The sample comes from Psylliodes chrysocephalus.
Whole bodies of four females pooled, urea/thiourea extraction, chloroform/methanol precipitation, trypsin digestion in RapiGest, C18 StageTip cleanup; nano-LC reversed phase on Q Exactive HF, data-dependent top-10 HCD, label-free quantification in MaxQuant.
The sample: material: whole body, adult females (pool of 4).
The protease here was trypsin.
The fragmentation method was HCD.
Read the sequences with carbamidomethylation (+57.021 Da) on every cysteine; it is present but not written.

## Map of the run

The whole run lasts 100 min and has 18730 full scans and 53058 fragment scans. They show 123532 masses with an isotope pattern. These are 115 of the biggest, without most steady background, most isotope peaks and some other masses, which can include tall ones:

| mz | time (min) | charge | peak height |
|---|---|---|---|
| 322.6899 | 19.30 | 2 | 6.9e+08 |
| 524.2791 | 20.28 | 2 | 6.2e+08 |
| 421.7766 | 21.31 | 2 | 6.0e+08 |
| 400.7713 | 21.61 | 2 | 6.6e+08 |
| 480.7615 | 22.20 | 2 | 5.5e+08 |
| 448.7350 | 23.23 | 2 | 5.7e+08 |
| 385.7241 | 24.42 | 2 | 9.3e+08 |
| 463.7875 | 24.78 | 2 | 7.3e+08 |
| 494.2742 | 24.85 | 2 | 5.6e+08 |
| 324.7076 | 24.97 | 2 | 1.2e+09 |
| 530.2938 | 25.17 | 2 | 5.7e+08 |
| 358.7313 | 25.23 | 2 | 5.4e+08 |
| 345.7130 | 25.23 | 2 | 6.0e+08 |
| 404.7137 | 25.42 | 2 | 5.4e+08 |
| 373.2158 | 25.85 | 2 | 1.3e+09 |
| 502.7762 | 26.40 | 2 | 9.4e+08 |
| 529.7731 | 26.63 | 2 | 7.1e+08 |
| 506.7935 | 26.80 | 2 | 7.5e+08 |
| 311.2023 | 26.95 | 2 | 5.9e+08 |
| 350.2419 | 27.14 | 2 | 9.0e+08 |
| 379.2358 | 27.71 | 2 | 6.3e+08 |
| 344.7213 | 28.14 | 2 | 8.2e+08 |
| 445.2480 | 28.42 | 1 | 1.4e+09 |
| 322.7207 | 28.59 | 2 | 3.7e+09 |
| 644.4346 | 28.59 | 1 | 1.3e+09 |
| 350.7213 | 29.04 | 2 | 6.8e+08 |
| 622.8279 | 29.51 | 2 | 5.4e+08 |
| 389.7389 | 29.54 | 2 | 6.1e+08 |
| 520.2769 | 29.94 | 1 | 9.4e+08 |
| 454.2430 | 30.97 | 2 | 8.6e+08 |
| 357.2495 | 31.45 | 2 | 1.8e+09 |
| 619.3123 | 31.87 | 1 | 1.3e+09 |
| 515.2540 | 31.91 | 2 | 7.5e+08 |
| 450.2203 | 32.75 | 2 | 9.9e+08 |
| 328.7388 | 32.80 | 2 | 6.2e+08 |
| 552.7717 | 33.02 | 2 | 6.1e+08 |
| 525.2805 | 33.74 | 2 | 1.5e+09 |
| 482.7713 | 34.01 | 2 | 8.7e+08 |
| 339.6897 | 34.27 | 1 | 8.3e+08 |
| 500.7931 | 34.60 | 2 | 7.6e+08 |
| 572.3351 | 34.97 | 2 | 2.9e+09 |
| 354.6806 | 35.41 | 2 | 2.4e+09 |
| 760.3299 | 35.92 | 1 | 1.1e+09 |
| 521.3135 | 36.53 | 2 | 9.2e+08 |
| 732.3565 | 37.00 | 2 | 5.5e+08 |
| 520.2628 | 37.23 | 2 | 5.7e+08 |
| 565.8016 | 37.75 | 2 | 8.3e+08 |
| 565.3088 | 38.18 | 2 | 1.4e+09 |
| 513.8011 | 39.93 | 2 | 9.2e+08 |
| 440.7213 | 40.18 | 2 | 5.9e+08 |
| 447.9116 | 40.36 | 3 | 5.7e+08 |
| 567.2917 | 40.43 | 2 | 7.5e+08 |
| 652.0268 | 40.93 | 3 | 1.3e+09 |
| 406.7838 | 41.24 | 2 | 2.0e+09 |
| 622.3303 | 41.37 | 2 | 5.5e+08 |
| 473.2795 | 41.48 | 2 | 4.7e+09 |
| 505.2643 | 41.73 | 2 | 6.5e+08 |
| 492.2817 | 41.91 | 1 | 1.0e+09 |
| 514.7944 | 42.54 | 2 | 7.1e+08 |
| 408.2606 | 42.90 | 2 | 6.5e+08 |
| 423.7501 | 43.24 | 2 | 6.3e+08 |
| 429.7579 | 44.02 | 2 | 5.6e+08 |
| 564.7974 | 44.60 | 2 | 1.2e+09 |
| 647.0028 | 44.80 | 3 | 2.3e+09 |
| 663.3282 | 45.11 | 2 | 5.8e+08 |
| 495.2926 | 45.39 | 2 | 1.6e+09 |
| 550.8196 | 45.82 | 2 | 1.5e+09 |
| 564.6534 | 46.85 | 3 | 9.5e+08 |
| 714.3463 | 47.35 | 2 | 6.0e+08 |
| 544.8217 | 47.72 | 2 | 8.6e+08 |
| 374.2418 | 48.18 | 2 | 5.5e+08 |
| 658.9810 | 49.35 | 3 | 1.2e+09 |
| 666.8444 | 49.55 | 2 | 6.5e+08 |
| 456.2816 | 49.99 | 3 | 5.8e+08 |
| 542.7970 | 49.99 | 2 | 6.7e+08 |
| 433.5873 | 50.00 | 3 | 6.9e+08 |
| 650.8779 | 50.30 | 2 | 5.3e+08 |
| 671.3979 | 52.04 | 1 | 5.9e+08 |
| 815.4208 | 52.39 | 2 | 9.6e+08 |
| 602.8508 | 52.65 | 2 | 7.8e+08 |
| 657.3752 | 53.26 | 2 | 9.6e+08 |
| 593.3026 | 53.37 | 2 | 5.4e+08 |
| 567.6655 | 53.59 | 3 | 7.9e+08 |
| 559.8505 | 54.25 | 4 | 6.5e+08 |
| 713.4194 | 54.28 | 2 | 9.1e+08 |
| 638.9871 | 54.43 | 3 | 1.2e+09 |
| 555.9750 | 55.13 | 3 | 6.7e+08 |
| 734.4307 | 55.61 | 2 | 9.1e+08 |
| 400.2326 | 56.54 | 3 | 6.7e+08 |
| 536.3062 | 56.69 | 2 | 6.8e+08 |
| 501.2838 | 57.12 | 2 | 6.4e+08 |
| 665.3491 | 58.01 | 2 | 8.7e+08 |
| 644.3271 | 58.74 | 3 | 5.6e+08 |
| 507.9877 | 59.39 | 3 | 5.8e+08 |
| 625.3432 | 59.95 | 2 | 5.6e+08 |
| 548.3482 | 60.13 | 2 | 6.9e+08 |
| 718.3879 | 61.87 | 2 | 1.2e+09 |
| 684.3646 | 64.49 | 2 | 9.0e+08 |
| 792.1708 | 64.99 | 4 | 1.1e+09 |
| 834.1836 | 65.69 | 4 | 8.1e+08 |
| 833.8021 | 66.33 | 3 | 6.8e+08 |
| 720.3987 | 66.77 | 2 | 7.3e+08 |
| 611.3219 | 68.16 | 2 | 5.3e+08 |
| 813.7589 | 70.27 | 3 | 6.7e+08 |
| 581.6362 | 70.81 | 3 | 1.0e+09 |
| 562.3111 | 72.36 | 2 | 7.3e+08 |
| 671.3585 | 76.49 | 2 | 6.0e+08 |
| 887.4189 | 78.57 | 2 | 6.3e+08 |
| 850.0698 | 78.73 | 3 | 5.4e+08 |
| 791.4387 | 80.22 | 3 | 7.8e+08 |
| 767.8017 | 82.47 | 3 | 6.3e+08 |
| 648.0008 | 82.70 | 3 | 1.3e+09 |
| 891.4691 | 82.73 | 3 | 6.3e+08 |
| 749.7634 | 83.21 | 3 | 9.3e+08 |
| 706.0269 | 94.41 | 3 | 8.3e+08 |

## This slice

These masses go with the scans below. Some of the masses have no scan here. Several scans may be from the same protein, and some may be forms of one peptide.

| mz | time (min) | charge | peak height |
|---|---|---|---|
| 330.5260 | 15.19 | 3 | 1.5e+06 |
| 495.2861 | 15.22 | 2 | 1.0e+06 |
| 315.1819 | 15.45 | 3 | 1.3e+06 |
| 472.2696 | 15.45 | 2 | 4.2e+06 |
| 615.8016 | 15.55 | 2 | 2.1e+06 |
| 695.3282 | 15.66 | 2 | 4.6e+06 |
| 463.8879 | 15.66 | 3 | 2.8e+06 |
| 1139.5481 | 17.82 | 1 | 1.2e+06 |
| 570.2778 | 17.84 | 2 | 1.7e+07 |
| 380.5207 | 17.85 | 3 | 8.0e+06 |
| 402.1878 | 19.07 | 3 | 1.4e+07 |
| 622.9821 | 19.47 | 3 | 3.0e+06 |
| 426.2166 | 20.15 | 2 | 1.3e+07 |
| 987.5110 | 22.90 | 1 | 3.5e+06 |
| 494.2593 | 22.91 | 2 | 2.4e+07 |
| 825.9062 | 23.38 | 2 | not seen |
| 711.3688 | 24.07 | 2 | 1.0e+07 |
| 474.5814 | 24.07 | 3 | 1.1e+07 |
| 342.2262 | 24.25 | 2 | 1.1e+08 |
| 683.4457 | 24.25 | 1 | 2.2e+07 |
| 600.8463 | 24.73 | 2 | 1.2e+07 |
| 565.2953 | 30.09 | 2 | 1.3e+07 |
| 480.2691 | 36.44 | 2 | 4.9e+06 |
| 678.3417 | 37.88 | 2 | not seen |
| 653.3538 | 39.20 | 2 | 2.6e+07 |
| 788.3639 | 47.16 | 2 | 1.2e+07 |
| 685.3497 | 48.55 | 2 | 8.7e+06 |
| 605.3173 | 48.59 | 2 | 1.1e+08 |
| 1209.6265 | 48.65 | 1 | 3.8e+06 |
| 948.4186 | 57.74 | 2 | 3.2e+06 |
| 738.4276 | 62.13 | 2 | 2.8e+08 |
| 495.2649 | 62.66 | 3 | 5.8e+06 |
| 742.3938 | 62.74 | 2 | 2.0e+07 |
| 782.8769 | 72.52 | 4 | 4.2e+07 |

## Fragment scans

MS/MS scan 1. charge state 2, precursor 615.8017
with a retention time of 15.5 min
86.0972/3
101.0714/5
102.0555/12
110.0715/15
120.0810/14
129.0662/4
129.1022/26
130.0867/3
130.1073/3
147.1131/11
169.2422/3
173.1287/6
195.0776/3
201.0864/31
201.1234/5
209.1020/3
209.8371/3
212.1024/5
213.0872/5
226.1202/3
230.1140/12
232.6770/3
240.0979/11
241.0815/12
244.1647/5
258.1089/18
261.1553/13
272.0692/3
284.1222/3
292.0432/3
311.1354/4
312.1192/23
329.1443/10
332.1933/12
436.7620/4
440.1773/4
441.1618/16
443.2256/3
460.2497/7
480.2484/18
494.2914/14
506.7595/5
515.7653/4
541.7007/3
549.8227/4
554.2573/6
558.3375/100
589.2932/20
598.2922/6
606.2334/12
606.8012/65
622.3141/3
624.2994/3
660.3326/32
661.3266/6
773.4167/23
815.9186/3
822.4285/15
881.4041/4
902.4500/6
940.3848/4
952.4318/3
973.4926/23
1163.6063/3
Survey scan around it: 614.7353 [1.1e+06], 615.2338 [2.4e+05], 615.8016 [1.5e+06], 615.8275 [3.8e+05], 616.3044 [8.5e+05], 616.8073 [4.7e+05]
Possible peptides: {"QEAELAEQANK": "near certain, 99%"}
Protein: Uncharacterized protein (PSYICH_LOCUS8518, A0A9P0GG61)
Ion assignments: immonium L/I (86.0972); a1 (101.0714); immonium E (102.0555); y1-H2O (129.1022); y1-NH3 (130.0867); y1-H2O 13C (130.1073); y1 (147.1131); internal EA (201.0864); a2 (230.1140); b2-H2O (240.0979); b2-NH3 (241.0815); b2 (258.1089); y2 (261.1553); b3-H2O (311.1354); b3-NH3 (312.1192); b3 (329.1443); y3 (332.1933); b4-H2O (440.1773); b4-NH3 (441.1618); y4-NH3 (443.2256); y4 (460.2497); y5 (589.2932); parent-H2O++ (606.8012); b6-H2O (624.2994); y6 (660.3326); y7 (773.4167); b8-H2O (881.4041); y8 (902.4500); b9-H2O (952.4318); y9 (973.4926)

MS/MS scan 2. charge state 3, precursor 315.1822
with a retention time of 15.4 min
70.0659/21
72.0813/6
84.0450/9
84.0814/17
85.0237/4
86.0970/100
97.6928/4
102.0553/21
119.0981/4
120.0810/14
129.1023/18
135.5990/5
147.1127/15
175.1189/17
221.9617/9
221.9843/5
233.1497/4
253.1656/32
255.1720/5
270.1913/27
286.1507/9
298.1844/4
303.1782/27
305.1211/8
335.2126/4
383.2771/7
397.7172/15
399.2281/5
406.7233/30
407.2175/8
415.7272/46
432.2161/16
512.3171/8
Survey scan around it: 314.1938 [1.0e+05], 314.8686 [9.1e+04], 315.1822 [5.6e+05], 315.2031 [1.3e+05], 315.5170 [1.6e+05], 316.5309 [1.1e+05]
Possible peptides: {"IRLEEQR": "near certain, 99%"}
Protein: Uncharacterized protein (PSYICH_LOCUS8518, A0A9P0GG61)
Ion assignments: immonium E-H2O (84.0450); immonium L/I (86.0970); immonium E (102.0553); b2++ (135.5990); y1 (175.1189); b2-NH3 (253.1656); b2 (270.1913); y2-NH3 (286.1507); y2 (303.1782); b3 (383.2771); y6-H2O++ (406.7233); y6-NH3++ (407.2175); y6++ (415.7272); y3 (432.2161); b4 (512.3171)

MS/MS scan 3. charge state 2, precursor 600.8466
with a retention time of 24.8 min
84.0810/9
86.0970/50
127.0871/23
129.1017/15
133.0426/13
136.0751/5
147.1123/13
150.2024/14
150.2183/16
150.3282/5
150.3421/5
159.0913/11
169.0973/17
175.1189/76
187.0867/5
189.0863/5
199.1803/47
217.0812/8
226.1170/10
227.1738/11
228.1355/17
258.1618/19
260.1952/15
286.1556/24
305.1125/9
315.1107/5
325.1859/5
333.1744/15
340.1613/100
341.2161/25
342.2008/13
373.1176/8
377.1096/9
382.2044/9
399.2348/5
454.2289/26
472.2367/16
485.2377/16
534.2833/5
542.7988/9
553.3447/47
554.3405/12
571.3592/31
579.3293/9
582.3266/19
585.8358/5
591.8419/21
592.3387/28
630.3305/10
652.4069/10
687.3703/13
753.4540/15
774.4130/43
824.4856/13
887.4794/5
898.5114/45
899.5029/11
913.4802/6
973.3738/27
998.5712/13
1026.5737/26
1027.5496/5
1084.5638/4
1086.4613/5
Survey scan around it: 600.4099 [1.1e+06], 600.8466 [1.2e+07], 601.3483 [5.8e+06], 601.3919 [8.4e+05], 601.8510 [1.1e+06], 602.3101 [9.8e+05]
Possible peptides: {"VWSTRPSVLR": "toss-up, 40%"}
Protein: Uncharacterized protein (PSYICH_LOCUS8518, A0A9P0GG61), if the peptide is right
Ion assignments: immonium L/I (86.0970); immonium W (159.0913); y1 (175.1189); a2 (258.1618); b2 (286.1556); y9-NH3++ (542.7988); y5-H2O (553.3447); y5-NH3 (554.3405); y5 (571.3592); parent-H2O++ (591.8419); parent-NH3++ (592.3387); b5 (630.3305); y8-NH3 (898.5114); b8 (913.4802); b9 (1026.5737)

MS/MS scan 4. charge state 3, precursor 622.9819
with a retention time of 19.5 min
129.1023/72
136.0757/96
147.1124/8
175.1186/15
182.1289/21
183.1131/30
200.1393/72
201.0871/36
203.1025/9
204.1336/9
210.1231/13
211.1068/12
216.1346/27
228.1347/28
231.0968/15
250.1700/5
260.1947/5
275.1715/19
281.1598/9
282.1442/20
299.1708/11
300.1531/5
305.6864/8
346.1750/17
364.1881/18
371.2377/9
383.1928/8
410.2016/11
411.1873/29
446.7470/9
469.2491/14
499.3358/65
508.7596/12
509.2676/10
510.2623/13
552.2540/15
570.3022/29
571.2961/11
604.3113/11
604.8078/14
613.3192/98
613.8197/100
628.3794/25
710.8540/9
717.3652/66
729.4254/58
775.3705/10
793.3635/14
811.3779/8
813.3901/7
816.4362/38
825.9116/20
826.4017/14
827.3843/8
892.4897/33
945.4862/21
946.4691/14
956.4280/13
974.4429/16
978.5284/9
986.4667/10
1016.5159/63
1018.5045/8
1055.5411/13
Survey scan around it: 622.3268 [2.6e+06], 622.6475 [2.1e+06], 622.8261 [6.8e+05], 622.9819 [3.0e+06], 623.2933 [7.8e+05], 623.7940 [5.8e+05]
Possible peptides: {"SKTEYTTYYTEPVRK with an M+1 precursor": "near certain, 99%"}
Protein: Uncharacterized protein (PSYICH_LOCUS8518, A0A9P0GG61)
Ion assignments: y1-H2O (129.1023); immonium Y (136.0757); y1 (147.1124); b2 (216.1346); y4++ (250.1700); b3-H2O (299.1708); b3-NH3 (300.1531); y5-H2O++ (305.6864); y7++ (446.7470); y4 (499.3358); y5 (628.3794); y11++ (710.8540); y6 (729.4254); y12++ (775.3705); b7-H2O (793.3635); b7 (811.3779); y13++ (825.9116); y7 (892.4897); b8-H2O (956.4280); b8 (974.4429); y8 (1055.5411)

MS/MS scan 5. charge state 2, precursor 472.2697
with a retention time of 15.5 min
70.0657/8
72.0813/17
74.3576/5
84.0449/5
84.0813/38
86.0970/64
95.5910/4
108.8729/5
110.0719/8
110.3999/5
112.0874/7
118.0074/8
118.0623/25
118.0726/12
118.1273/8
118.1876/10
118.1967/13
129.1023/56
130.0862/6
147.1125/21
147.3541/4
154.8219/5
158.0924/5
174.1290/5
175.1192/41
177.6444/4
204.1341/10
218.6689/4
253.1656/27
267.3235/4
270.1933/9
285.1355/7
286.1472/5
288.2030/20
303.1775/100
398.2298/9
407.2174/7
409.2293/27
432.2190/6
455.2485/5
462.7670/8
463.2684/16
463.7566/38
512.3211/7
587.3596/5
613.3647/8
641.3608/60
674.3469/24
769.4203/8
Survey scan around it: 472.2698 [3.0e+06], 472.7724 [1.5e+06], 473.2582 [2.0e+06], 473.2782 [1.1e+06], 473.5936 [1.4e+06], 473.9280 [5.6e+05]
Same neutral mass as scan 2, in a different charge state and at about the same time. Recurring here: scan 2's b2, b4, y1, y2 and y3.
Possible peptides: {"IRLEEQR": "very likely, 90%"}
Protein: Uncharacterized protein (PSYICH_LOCUS8518, A0A9P0GG61)
Ion assignments: immonium E-H2O (84.0449); immonium L/I (86.0970); immonium R-NH3 (112.0874); y1-NH3 (158.0924); y1 (175.1192); b2-NH3 (253.1656); b2 (270.1933); y2-NH3 (286.1472); y2 (303.1775); y6-NH3++ (407.2174); y3 (432.2190); parent-H2O++ (463.2684); parent-NH3++ (463.7566); b4 (512.3211); a5 (613.3647); b5 (641.3608); y5 (674.3469); b6 (769.4203)

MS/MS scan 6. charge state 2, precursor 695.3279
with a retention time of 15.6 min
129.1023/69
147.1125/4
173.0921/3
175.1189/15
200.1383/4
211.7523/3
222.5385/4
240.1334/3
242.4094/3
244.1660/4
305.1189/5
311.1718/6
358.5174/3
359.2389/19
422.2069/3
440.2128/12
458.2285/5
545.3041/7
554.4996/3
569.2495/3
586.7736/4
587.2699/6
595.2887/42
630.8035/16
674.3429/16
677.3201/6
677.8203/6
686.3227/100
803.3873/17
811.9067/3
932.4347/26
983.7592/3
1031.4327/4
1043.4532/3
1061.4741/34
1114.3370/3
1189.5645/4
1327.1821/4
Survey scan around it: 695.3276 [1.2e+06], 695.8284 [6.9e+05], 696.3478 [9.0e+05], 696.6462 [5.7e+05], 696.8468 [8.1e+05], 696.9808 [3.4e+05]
Possible peptides: {"EAKEEEEADLAR": "near certain, 99%"}
Protein: Uncharacterized protein (PSYICH_LOCUS8518, A0A9P0GG61)
Ion assignments: a2 (173.0921); y1 (175.1189); internal AK (200.1383); b3-H2O (311.1718); y3 (359.2389); b4-H2O (440.2128); b4 (458.2285); y5 (545.3041); b5-H2O (569.2495); y10-NH3++ (586.7736); b5 (587.2699); y10++ (595.2887); y11++ (630.8035); y6 (674.3429); parent-H2O++ (686.3227); y7 (803.3873); y8 (932.4347); b9 (1031.4327); y9-H2O (1043.4532); y9 (1061.4741); y10 (1189.5645)

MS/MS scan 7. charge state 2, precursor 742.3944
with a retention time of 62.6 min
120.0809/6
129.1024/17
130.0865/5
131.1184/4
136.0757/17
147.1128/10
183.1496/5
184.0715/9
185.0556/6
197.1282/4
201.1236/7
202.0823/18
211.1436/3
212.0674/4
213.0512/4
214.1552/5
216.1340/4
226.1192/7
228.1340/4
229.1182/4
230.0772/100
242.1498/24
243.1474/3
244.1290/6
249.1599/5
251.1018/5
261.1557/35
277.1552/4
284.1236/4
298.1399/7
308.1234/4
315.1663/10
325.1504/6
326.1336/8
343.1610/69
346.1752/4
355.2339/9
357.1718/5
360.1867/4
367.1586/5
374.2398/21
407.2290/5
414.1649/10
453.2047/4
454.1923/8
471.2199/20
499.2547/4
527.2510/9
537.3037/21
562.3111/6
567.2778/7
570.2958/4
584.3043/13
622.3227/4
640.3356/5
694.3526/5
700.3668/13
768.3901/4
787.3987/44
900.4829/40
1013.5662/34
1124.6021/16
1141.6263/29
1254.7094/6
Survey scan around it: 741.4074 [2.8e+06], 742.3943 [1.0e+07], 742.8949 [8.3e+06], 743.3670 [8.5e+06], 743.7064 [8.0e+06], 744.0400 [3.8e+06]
Possible peptides: {"NDIQLLSYYINK": "near certain, 99%"}
Protein: Uncharacterized protein (PSYICH_LOCUS8518, A0A9P0GG61)
Ion assignments: y1-H2O (129.1024); y1-NH3 (130.0865); immonium Y (136.0757); y1 (147.1128); internal LS (201.1236); a2 (202.0823); b2-H2O (212.0674); b2-NH3 (213.0512); internal IQ-CO (214.1552); internal IN (228.1340); internal DI (229.1182); b2 (230.0772); internal IQ (242.1498); y2-H2O (243.1474); y2-NH3 (244.1290); internal YI-CO (249.1599); internal SY (251.1018); y2 (261.1557); internal YI (277.1552); a3 (315.1663); b3-H2O (325.1504); b3-NH3 (326.1336); b3 (343.1610); internal IQL (355.2339); y3 (374.2398); internal SYY (414.1649); b4-H2O (453.2047); b4-NH3 (454.1923); b4 (471.2199); internal LSYY (527.2510); y4 (537.3037); y9-H2O++ (562.3111); b5-NH3 (567.2778); b5 (584.3043); y5 (700.3668); y6 (787.3987); y7 (900.4829); y8 (1013.5662); y9-NH3 (1124.6021); y9 (1141.6263); y10 (1254.7094)

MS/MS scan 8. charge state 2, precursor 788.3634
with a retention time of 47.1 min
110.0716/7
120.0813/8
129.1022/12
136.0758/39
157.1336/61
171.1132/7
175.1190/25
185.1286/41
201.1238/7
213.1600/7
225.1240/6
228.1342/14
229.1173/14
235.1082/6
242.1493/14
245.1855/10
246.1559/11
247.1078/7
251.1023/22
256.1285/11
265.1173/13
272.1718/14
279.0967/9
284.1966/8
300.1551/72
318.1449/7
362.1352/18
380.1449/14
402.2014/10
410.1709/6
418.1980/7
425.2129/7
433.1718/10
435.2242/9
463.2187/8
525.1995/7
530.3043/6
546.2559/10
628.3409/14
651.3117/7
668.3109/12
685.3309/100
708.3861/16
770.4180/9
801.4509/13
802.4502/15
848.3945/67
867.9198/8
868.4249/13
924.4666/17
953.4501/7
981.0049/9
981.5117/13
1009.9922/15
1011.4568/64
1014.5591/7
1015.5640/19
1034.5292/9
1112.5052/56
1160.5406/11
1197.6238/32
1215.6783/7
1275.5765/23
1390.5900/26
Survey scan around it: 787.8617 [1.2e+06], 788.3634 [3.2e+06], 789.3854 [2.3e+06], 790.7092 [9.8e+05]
Possible peptides: {"ALDYTYYPYSYR with an M+1 precursor": "near certain, 99%"}
Protein: Uncharacterized protein (PSYICH_LOCUS8518, A0A9P0GG61)
Ion assignments: immonium Y (136.0758); a2 (157.1336); y1 (175.1190); b2 (185.1286); internal LD-CO (201.1238); internal LD (229.1173); internal YT-H2O (247.1078); internal YS (251.1023); internal YT (265.1173); internal DY (279.0967); b3 (300.1551); internal DYT-H2O (362.1352); internal DYT (380.1449); y3 (425.2129); a4 (435.2242); b4 (463.2187); b5-H2O (546.2559); y5 (685.3309); y6 (848.3945); y7 (1011.4568); y8 (1112.5052); y9 (1275.5765); y10 (1390.5900)

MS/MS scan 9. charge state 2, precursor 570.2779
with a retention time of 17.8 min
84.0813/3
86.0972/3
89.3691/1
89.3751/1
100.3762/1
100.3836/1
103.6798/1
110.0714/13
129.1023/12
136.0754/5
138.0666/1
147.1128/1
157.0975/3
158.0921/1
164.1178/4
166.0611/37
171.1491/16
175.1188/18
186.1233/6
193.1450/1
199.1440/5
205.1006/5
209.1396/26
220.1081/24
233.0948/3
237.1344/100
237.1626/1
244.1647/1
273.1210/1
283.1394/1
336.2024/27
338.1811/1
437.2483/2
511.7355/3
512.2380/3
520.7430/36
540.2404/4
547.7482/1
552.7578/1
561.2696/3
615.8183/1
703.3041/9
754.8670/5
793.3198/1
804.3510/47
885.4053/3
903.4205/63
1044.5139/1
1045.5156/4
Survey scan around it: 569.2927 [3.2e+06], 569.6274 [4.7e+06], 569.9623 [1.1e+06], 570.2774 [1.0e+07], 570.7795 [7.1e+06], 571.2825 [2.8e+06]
Possible peptides: {"VHVTYSYDR": "near certain, 99%"}
Protein: Uncharacterized protein (PSYICH_LOCUS8518, A0A9P0GG61)
Ion assignments: immonium H (110.0714); immonium Y (136.0754); y1-NH3 (158.0921); y1 (175.1188); a2 (209.1396); b2 (237.1344); y2-NH3 (273.1210); b3 (336.2024); internal HVT (338.1811); b4 (437.2483); y8-H2O++ (511.7355); y8-H2O++ 13C (512.2380); y8++ (520.7430); y4 (540.2404); parent-H2O++ (561.2696); y5 (703.3041); y6 (804.3510); y7-H2O (885.4053); y7 (903.4205)

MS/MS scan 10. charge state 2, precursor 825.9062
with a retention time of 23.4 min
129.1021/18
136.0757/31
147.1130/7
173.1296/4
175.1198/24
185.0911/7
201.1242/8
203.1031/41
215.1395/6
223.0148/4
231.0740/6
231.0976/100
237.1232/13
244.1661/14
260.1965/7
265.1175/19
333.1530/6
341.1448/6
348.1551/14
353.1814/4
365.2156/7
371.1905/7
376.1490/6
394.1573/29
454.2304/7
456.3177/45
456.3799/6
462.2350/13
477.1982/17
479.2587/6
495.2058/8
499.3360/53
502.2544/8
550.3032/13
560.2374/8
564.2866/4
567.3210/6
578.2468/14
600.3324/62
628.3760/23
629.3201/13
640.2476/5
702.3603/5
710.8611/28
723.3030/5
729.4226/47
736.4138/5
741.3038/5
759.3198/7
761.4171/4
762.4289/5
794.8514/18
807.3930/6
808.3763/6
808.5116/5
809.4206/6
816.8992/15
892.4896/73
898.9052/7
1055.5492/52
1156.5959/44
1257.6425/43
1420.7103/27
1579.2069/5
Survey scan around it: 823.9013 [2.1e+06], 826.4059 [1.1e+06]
Possible peptides: {"TEYTTYYTEPVRK": "near certain, 99%"}
Protein: Uncharacterized protein (PSYICH_LOCUS8518, A0A9P0GG61)
Ion assignments: y1-H2O (129.1021); immonium Y (136.0757); y1 (147.1130); a2 (203.1031); b2 (231.0976); internal YT-CO (237.1232); internal YT (265.1175); y6++ (365.2156); b3-H2O (376.1490); b3 (394.1573); b4-H2O (477.1982); b4 (495.2058); y4 (499.3360); b5-H2O (578.2468); y5 (628.3760); y10++ (629.3201); y11++ (710.8611); y6 (729.4226); b6-H2O (741.3038); b6 (759.3198); parent-H2O++ (816.8992); y7 (892.4896); y8 (1055.5492); y9 (1156.5959); y10 (1257.6425); y11 (1420.7103)

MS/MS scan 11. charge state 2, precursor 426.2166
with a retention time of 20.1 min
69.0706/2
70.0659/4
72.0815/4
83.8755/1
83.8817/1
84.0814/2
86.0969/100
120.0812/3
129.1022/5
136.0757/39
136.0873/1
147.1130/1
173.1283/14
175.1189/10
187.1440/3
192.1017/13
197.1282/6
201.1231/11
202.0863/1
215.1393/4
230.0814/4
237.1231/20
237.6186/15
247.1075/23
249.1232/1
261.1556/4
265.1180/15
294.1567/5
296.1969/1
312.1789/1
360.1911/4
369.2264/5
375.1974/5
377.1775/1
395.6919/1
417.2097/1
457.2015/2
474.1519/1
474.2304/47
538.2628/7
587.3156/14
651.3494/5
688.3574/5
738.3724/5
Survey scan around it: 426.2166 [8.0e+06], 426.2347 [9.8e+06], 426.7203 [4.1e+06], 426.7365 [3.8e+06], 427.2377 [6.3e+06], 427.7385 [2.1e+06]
Possible peptides: {"YTLPSDR": "near certain, 99%"}
Protein: Uncharacterized protein (PSYICH_LOCUS8518, A0A9P0GG61)
Ion assignments: immonium P (70.0659); immonium L/I (86.0969); immonium Y (136.0757); y1 (175.1189); internal TL-CO (187.1440); internal TL-H2O (197.1282); internal TL (215.1393); a2 (237.1231); y4++ (237.6186); b2-H2O (247.1075); b2 (265.1180); b3-H2O (360.1911); y3 (377.1775); parent-H2O++ (417.2097); y4-NH3 (457.2015); y4 (474.2304); y5 (587.3156); y6 (688.3574)
Probably mixed in: ISLYNNK [z=2] - y1 (147.1130); b2 (201.1231); y2 (261.1556); y3 (375.1974); y4 (538.2628); y5 (651.3494); y6 (738.3724)

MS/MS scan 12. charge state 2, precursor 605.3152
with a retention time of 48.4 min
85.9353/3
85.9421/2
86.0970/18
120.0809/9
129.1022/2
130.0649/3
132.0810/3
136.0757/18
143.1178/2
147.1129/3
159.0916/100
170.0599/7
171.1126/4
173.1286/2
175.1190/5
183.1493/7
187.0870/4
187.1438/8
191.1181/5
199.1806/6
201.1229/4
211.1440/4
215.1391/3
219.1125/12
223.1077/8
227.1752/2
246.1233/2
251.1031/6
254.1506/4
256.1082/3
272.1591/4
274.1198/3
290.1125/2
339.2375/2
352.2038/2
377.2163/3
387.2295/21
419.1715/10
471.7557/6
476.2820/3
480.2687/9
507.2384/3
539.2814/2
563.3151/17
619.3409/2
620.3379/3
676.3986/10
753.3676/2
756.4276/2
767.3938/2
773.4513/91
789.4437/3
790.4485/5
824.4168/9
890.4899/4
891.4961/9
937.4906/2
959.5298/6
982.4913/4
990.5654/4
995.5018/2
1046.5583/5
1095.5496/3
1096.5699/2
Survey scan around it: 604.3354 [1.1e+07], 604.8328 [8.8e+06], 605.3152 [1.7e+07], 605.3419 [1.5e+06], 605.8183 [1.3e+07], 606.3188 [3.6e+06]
Possible peptides: {"YSWPLSVTTR": "near certain, 99%"}
Protein: Uncharacterized protein (PSYICH_LOCUS8518, A0A9P0GG61)
Ion assignments: immonium L/I (86.0970); immonium Y (136.0757); immonium W (159.0916); internal LS-CO (173.1286); y1 (175.1190); internal PL-CO (183.1493); internal LS (201.1229); internal PL (211.1440); a2 (223.1077); internal SW-CO (246.1233); b2 (251.1031); internal SW-H2O (256.1082); internal SW (274.1198); y3 (377.2163); y7++ (387.2295); b3-H2O (419.1715); y8-NH3++ (471.7557); y4 (476.2820); y8++ (480.2687); y5 (563.3151); y6 (676.3986); y7-NH3 (756.4276); y7 (773.4513); y8 (959.5298); y9 (1046.5583)

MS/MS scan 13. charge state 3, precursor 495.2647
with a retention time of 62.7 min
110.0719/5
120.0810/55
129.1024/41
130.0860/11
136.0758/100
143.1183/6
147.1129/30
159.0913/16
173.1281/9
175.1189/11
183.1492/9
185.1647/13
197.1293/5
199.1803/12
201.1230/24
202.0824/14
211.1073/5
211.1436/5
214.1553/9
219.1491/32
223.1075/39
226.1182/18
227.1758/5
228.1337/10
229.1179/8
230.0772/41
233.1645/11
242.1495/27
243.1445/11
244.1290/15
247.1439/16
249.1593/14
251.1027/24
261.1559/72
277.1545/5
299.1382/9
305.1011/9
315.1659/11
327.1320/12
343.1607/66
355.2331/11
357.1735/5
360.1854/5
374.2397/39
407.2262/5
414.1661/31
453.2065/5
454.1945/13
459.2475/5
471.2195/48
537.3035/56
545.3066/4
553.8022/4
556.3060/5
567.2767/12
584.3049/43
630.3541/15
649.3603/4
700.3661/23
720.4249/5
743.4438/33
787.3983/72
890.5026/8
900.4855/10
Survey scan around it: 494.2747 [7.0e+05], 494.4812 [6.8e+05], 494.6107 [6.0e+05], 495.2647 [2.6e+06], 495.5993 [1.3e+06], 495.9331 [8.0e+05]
The same neutral mass as scan 7, at another charge and at about the same time. Shared peaks include that scan's b5, y1, y2, y3, y4, y5, y6 and y7.
Possible peptides: {"NDIQLLSYYINK": "near certain, 99%"}
Protein: Uncharacterized protein (PSYICH_LOCUS8518, A0A9P0GG61)
Ion assignments: y1-H2O (129.1024); y1-NH3 (130.0860); immonium Y (136.0758); y1 (147.1129); internal LS-CO (173.1281); internal LL-CO (199.1803); internal LS (201.1230); a2 (202.0824); internal IQ-CO (214.1553); internal SY-CO (223.1075); internal LL (227.1758); internal IN (228.1337); internal DI (229.1179); b2 (230.0772); internal IQ (242.1495); y2-H2O (243.1445); y2-NH3 (244.1290); internal YI-CO (249.1593); internal SY (251.1027); y2 (261.1559); internal YI (277.1545); internal YY-CO (299.1382); a3 (315.1659); internal YY (327.1320); b3 (343.1607); internal IQL (355.2331); y3 (374.2397); internal SYY (414.1661); b4-H2O (453.2065); b4-NH3 (454.1945); b4 (471.2195); y4 (537.3035); a5 (556.3060); b5-NH3 (567.2767); b5 (584.3049); y5 (700.3661); y6 (787.3983); y7 (900.4855)

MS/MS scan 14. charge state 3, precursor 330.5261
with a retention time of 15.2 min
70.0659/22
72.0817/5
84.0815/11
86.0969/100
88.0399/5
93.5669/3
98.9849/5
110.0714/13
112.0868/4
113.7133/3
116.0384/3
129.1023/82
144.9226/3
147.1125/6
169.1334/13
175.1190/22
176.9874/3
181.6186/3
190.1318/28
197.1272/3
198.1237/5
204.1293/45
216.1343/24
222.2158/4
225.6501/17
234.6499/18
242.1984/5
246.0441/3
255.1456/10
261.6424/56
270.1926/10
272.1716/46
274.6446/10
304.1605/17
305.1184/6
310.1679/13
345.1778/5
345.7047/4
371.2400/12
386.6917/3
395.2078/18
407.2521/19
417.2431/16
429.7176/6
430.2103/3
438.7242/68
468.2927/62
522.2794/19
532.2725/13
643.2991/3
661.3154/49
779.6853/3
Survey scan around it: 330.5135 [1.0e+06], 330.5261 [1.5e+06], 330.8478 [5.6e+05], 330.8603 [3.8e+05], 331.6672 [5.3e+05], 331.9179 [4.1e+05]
Possible peptides: {"RIHDPVPR": "near certain, 99%"}
Protein: Uncharacterized protein (PSYICH_LOCUS8518, A0A9P0GG61)
Ion assignments: immonium P (70.0659); immonium V (72.0817); immonium L/I (86.0969); immonium D (88.0399); immonium H (110.0714); immonium R-NH3 (112.0868); internal PV-CO (169.1334); y1 (175.1190); internal PV (197.1272); b3++ (204.1293); y4++ (234.6499); a2 (242.1984); y2-NH3 (255.1456); b4++ (261.6424); b2 (270.1926); y2 (272.1716); b5++ (310.1679); y3 (371.2400); b3 (407.2521); y4 (468.2927); b4 (522.2794)

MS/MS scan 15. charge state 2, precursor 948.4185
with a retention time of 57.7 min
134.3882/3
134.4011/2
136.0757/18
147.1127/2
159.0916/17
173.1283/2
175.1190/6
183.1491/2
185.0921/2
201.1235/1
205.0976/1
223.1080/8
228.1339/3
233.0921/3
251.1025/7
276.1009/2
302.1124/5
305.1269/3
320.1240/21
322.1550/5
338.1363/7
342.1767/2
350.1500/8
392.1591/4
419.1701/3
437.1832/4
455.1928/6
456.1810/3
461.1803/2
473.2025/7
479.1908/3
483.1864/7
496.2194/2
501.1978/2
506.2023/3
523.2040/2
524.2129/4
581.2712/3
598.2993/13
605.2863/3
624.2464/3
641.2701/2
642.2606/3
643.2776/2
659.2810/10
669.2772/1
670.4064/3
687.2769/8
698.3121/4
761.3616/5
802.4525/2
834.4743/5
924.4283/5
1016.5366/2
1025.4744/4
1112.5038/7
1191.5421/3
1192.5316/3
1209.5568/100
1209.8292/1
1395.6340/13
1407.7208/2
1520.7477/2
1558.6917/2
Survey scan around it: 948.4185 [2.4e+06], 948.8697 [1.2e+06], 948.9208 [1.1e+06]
Possible peptides: {"YSSYWPSTYYPYYR": "near certain, 99%"}
Protein: Uncharacterized protein (PSYICH_LOCUS8518, A0A9P0GG61)
Ion assignments: immonium Y (136.0757); immonium W (159.0916); y1 (175.1190); internal PS (185.0921); a2 (223.1080); b2-H2O (233.0921); b2 (251.1025); b3-H2O (320.1240); internal YW-CO (322.1550); b3 (338.1363); internal YW (350.1500); internal SYW-H2O (419.1701); internal SYW (437.1832); a4 (473.2025); b4-H2O (483.1864); b4 (501.1978); internal SSYW (524.2129); y4-NH3 (581.2712); y4 (598.2993); y9++ (605.2863); a5 (659.2810); b5 (687.2769); y5 (761.3616); y6 (924.4283); y7 (1025.4744); y8 (1112.5038); y9-H2O (1191.5421); y9-NH3 (1192.5316); y9 (1209.5568); y10 (1395.6340); y11 (1558.6917)

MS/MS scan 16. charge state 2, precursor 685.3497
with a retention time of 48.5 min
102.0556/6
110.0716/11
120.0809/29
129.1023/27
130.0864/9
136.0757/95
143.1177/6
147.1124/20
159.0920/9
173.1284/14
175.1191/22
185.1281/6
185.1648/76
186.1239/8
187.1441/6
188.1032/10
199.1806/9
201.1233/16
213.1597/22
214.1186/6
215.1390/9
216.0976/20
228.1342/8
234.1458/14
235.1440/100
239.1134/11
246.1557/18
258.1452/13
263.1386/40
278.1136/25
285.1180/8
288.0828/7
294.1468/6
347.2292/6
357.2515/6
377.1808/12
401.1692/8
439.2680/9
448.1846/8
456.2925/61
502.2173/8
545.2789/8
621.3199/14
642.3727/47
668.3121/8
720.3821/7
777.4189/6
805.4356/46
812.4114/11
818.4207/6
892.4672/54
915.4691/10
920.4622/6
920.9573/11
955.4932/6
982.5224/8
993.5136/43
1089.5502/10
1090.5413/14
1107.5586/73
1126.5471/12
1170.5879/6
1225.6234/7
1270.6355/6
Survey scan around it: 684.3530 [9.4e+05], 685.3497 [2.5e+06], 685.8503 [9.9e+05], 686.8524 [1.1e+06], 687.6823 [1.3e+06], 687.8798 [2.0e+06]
Possible peptides: {"VYNTSYWPLAR": "near certain, 99%"}
Protein: Uncharacterized protein (PSYICH_LOCUS8518, A0A9P0GG61)
Ion assignments: immonium Y (136.0757); immonium W (159.0920); y1 (175.1191); internal LA (185.1281); internal NT-CO (188.1032); internal NT (216.0976); a2 (235.1440); y2 (246.1557); b2 (263.1386); internal YN (278.1136); b3 (377.1808); y4-NH3 (439.2680); y4 (456.2925); y9-H2O++ (545.2789); y5 (642.3727); y6 (805.4356); y7 (892.4672); y8 (993.5136); y9-H2O (1089.5502); y9-NH3 (1090.5413); y9 (1107.5586)

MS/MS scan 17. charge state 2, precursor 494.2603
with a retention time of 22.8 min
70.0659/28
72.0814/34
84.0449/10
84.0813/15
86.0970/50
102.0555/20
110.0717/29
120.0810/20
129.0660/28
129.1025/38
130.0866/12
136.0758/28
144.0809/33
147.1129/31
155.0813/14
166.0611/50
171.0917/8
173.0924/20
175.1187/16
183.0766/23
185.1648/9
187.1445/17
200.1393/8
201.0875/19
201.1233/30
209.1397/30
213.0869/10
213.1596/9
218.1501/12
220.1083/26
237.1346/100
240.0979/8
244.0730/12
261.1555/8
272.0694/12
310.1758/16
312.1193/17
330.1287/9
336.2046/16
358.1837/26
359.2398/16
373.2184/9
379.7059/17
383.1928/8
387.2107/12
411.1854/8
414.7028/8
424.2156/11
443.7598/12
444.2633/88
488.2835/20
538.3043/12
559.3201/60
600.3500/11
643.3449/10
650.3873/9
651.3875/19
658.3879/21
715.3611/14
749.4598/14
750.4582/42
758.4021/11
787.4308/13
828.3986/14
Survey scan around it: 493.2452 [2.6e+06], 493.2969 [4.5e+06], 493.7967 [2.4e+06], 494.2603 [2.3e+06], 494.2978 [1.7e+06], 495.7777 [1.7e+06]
Possible peptides: {"EAEVAELAR": "near certain, 99%"}
Protein: Uncharacterized protein (PSYICH_LOCUS8518, A0A9P0GG61)
Ion assignments: immonium V (72.0814); immonium E-H2O (84.0449); immonium L/I (86.0970); a1 (102.0555); a2 (173.0924); y1 (175.1187); b2-H2O (183.0766); b2 (201.0875); b3-H2O (312.1193); b3 (330.1287); y3 (359.2398); b4-H2O (411.1854); y4 (488.2835); y5 (559.3201); y6 (658.3879); y7 (787.4308)
Probably mixed in: VHVILNYK [z=2] - y1 (147.1129); b2 (237.1346); y2 (310.1758); b3 (336.2046); y3 (424.2156); y5 (650.3873); y6 (749.4598)

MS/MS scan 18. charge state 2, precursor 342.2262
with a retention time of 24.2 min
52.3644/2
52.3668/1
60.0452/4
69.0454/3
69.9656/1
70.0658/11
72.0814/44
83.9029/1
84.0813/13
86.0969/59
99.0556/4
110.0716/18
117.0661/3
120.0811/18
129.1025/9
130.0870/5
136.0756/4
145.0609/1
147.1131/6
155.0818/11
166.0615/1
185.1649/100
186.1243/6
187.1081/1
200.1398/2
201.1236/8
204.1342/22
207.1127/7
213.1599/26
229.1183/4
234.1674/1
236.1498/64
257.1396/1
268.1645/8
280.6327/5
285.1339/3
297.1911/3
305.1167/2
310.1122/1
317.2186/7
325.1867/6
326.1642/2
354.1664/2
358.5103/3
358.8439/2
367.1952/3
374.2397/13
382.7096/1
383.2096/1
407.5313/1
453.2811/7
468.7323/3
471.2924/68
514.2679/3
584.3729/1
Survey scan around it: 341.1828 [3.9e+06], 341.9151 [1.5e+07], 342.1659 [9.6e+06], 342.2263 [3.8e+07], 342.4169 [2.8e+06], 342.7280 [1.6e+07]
Possible peptides: {"VLPGLGK": "very likely, 95%"}
Protein: Uncharacterized protein (PSYICH_LOCUS8518, A0A9P0GG61)
Ion assignments: immonium P (70.0658); immonium V (72.0814); immonium K-NH3 (84.0813); immonium L/I (86.0969); y1-H2O (129.1025); y1-NH3 (130.0870); y1 (147.1131); internal PG (155.0818); a2 (185.1649); y2-H2O (186.1243); y2-NH3 (187.1081); y2 (204.1342); b2 (213.1599); y5++ (236.1498); internal LPG (268.1645); y3 (317.2186); internal PGLG (325.1867); y4 (374.2397); y5 (471.2924); y6 (584.3729)

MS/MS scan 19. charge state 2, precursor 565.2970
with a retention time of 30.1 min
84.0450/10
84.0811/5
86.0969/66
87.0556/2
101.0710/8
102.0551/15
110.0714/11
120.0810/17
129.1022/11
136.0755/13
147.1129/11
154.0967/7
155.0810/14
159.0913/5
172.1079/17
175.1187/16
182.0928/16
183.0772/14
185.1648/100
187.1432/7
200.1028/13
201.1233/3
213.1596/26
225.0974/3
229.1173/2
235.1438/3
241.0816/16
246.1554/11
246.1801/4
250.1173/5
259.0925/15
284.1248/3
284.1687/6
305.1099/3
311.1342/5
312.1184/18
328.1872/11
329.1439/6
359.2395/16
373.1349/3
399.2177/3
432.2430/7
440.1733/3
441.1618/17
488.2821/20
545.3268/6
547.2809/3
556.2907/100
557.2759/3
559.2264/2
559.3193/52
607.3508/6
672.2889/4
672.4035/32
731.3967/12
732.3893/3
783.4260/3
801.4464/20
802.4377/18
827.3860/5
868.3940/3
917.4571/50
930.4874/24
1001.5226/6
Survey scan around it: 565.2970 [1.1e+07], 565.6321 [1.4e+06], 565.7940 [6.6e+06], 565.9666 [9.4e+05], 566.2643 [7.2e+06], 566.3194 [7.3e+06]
Possible peptides: {"QAEELAELAR": "near certain, 99%"}
Protein: Uncharacterized protein (PSYICH_LOCUS8518, A0A9P0GG61)
Ion assignments: immonium E-H2O (84.0450); immonium L/I (86.0969); a1 (101.0710); immonium E (102.0551); a2 (172.1079); y1 (175.1187); b2-H2O (182.0928); b2-NH3 (183.0772); b2 (200.1028); internal EE-H2O (241.0816); y2 (246.1554); internal EE (259.0925); b3-H2O (311.1342); b3-NH3 (312.1184); b3 (329.1439); y3 (359.2395); b4-H2O (440.1733); b4-NH3 (441.1618); y4 (488.2821); parent-H2O++ (556.2907); y5 (559.3193); y6 (672.4035); y7 (801.4464); y8 (930.4874); y9 (1001.5226)
Probably mixed in: VIDAGEIGEVK [z=2] - y1 (147.1129); b2 (213.1596); y2 (246.1801); b3 (328.1872); y4 (432.2430); y5 (545.3268); y7 (731.3967); y9 (917.4571)

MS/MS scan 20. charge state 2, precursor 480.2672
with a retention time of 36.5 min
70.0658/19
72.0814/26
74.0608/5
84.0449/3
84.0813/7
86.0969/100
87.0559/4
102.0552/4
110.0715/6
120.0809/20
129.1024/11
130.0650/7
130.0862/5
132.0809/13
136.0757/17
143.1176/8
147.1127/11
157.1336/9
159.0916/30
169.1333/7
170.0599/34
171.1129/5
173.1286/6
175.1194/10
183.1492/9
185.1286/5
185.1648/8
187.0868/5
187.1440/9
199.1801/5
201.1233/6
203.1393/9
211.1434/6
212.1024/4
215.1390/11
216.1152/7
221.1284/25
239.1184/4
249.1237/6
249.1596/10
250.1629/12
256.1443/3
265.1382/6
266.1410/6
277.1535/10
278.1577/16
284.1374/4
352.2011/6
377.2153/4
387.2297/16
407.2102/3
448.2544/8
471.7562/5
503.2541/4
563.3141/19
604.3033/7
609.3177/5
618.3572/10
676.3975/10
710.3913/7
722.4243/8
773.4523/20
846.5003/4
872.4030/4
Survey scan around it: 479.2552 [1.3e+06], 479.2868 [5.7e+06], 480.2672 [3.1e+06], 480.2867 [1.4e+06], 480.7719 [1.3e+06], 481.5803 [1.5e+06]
Relative to scan 12, this peptide measures about 250.10 Da lighter. Recurring here: scan 12's y1, y3, y5, y6, y7 and y7++.
Possible peptides: {"WPLSVTTR": "near certain, 98%"}
Protein: Uncharacterized protein (PSYICH_LOCUS8518, A0A9P0GG61)
Ion assignments: immonium P (70.0658); immonium V (72.0814); immonium T (74.0608); immonium L/I (86.0969); immonium W (159.0916); y1 (175.1194); a2 (256.1443); b2 (284.1374); y3 (377.2153); y7++ (387.2297); parent-NH3++ (471.7562); y5 (563.3141); y6 (676.3975); y7 (773.4523)

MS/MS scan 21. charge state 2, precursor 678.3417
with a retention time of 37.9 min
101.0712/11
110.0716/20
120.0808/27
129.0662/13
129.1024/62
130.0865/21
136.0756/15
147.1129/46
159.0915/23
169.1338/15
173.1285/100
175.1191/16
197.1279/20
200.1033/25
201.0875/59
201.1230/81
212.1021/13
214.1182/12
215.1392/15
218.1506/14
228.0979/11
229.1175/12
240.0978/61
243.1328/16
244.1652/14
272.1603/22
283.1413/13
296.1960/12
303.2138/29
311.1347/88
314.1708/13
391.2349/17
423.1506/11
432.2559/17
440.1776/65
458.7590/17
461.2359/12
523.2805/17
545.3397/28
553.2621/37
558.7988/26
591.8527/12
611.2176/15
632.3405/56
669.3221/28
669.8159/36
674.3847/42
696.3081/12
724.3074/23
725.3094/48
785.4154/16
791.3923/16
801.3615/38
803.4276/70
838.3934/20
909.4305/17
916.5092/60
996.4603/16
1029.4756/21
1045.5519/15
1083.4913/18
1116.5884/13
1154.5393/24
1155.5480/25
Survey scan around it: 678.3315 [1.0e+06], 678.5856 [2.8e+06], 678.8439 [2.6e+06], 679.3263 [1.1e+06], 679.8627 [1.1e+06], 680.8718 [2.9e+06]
Possible peptides: {"[-17.0265]-QQAELEELERK": "near certain, 99%"}
Protein: Uncharacterized protein (PSYICH_LOCUS8518, A0A9P0GG61)
Ion assignments: immonium Q (101.0712); y1-H2O (129.1024); y1-NH3 (130.0865); y1 (147.1129); a2 (212.1021); b2 (240.0978); a3 (283.1413); y2 (303.2138); b3 (311.1347); internal AEL (314.1708); b4-NH3 (423.1506); y3 (432.2559); b4 (440.1776); y7++ (458.7590); y8++ (523.2805); y4 (545.3397); b5 (553.2621); y9++ (558.7988); y5 (674.3847); y6-H2O (785.4154); y6 (803.4276); y7 (916.5092); y8 (1045.5519); y9 (1116.5884)

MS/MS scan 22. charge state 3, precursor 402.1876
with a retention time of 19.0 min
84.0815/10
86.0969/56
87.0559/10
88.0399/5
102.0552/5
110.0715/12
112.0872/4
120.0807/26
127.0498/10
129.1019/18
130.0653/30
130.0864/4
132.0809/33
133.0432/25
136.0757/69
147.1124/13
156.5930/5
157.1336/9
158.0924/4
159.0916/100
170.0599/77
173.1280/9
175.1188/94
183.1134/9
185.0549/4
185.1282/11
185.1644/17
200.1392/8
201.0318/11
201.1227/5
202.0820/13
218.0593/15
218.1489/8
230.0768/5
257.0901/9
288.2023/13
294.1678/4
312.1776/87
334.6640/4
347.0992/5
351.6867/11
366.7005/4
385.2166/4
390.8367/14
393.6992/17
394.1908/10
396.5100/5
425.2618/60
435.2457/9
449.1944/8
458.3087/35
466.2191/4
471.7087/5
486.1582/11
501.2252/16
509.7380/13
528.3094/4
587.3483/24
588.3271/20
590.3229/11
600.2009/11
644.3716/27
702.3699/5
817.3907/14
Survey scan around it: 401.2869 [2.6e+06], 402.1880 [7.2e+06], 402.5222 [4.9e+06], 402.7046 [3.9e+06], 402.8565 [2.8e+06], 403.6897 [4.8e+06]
Possible peptides: {"WSNDNYIHR": "near certain, 99%"}
Protein: Uncharacterized protein (PSYICH_LOCUS8518, A0A9P0GG61)
Ion assignments: immonium L/I (86.0969); immonium N (87.0559); immonium D (88.0399); immonium H (110.0715); immonium R-NH3 (112.0872); immonium Y (136.0757); y2++ (156.5930); y1-NH3 (158.0924); immonium W (159.0916); y1 (175.1188); internal SN (202.0820); internal ND (230.0768); y2-H2O (294.1678); y2 (312.1776); y5++ (351.6867); parent-NH3+++ (396.5100); y3 (425.2618); y7++ (466.2191); b4-NH3 (486.1582); y8-NH3++ (501.2252); y8++ (509.7380); y4 (588.3271); b5-NH3 (600.2009); y5 (702.3699); y6 (817.3907)

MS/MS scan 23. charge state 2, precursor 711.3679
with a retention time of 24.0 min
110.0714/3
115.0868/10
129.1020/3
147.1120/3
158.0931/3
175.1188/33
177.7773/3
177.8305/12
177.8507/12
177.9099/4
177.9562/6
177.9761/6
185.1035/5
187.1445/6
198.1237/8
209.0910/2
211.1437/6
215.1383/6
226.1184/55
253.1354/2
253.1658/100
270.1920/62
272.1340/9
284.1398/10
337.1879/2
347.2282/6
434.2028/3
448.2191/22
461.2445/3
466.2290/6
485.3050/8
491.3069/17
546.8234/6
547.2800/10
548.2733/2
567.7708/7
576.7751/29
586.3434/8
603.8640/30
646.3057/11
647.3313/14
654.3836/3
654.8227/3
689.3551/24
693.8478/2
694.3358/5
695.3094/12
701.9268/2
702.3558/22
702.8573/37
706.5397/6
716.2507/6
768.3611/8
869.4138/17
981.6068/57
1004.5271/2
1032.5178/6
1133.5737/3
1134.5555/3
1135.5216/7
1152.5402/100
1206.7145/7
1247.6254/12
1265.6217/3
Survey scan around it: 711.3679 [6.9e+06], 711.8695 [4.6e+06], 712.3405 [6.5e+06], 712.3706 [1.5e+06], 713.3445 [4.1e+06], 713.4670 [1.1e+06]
Possible peptides: {"LRPWTGYSATNR": "near certain, 99%"}
Protein: Uncharacterized protein (PSYICH_LOCUS8518, A0A9P0GG61)
Ion assignments: y1-NH3 (158.0931); y1 (175.1188); b2-NH3 (253.1658); b2 (270.1920); y2-NH3 (272.1340); internal PW (284.1398); y4 (461.2445); y5 (548.2733); y10-H2O++ (567.7708); y10++ (576.7751); y11-NH3++ (646.3057); b5 (654.3836); y11++ (654.8227); parent-H2O++ (702.3558); parent-NH3++ (702.8573); y7 (768.3611); y8 (869.4138); a9 (1004.5271); b9 (1032.5178); b10 (1133.5737); y10-NH3 (1135.5216); y10 (1152.5402); b11 (1247.6254)

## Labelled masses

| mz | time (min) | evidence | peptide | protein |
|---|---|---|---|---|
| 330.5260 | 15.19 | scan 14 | RIHDPVPR | Uncharacterized protein (A0A9P0GG61) |
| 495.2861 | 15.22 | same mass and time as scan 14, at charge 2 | RIHDPVPR | Uncharacterized protein (A0A9P0GG61) |
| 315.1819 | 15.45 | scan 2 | IRLEEQR | Uncharacterized protein (A0A9P0GG61) |
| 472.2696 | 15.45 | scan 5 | IRLEEQR | Uncharacterized protein (A0A9P0GG61) |
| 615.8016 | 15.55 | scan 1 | QEAELAEQANK | Uncharacterized protein (A0A9P0GG61) |
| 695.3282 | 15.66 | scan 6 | EAKEEEEADLAR | Uncharacterized protein (A0A9P0GG61) |
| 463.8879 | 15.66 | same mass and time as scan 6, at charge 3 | EAKEEEEADLAR | Uncharacterized protein (A0A9P0GG61) |
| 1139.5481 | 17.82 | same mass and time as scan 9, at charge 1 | VHVTYSYDR | Uncharacterized protein (A0A9P0GG61) |
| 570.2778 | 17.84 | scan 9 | VHVTYSYDR | Uncharacterized protein (A0A9P0GG61) |
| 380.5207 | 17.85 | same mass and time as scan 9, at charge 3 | VHVTYSYDR | Uncharacterized protein (A0A9P0GG61) |
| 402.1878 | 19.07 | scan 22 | WSNDNYIHR | Uncharacterized protein (A0A9P0GG61) |
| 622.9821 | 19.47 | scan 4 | SKTEYTTYYTEPVRK with an M+1 precursor | Uncharacterized protein (A0A9P0GG61) |
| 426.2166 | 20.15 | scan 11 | YTLPSDR | Uncharacterized protein (A0A9P0GG61) |
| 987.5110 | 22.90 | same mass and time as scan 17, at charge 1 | EAEVAELAR | Uncharacterized protein (A0A9P0GG61) |
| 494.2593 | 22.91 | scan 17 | EAEVAELAR | Uncharacterized protein (A0A9P0GG61) |
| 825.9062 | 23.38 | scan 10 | TEYTTYYTEPVRK | Uncharacterized protein (A0A9P0GG61) |
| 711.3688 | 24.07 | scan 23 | LRPWTGYSATNR | Uncharacterized protein (A0A9P0GG61) |
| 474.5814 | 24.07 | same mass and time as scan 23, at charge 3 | LRPWTGYSATNR | Uncharacterized protein (A0A9P0GG61) |
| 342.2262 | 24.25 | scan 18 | VLPGLGK | Uncharacterized protein (A0A9P0GG61) |
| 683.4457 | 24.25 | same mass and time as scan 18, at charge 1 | VLPGLGK | Uncharacterized protein (A0A9P0GG61) |
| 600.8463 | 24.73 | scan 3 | VWSTRPSVLR (only a guess) | Uncharacterized protein (A0A9P0GG61), if the peptide is right |
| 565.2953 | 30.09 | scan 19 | QAEELAELAR | Uncharacterized protein (A0A9P0GG61) |
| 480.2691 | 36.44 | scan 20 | WPLSVTTR | Uncharacterized protein (A0A9P0GG61) |
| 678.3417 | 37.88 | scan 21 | [-17.0265]-QQAELEELERK | Uncharacterized protein (A0A9P0GG61) |
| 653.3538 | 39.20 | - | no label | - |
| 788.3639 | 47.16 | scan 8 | ALDYTYYPYSYR with an M+1 precursor | Uncharacterized protein (A0A9P0GG61) |
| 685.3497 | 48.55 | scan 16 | VYNTSYWPLAR | Uncharacterized protein (A0A9P0GG61) |
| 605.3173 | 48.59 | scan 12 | YSWPLSVTTR | Uncharacterized protein (A0A9P0GG61) |
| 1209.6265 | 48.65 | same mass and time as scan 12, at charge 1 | YSWPLSVTTR | Uncharacterized protein (A0A9P0GG61) |
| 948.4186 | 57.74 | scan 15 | YSSYWPSTYYPYYR | Uncharacterized protein (A0A9P0GG61) |
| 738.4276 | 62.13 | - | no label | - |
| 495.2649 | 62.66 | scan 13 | NDIQLLSYYINK | Uncharacterized protein (A0A9P0GG61) |
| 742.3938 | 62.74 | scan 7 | NDIQLLSYYINK | Uncharacterized protein (A0A9P0GG61) |
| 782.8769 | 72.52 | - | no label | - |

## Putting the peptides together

- Scans 1, 2, 4, 5, 6, 7, 8, 9, 10, 11, 12, 13, 14, 15, 16, 17, 18, 19, 20, 21, 22 and 23: 20 peptides of Uncharacterized protein (PSYICH_LOCUS8518, A0A9P0GG61). These scans cover residues 35-50, 88-99, 150-160, 233-244, 265-278, 284-290, 315-322, 326-335, 345-353, 361-375, 408-419, 603-609, 633-674 and 685-695 of its 888 residues. Scan 3 may belong here too.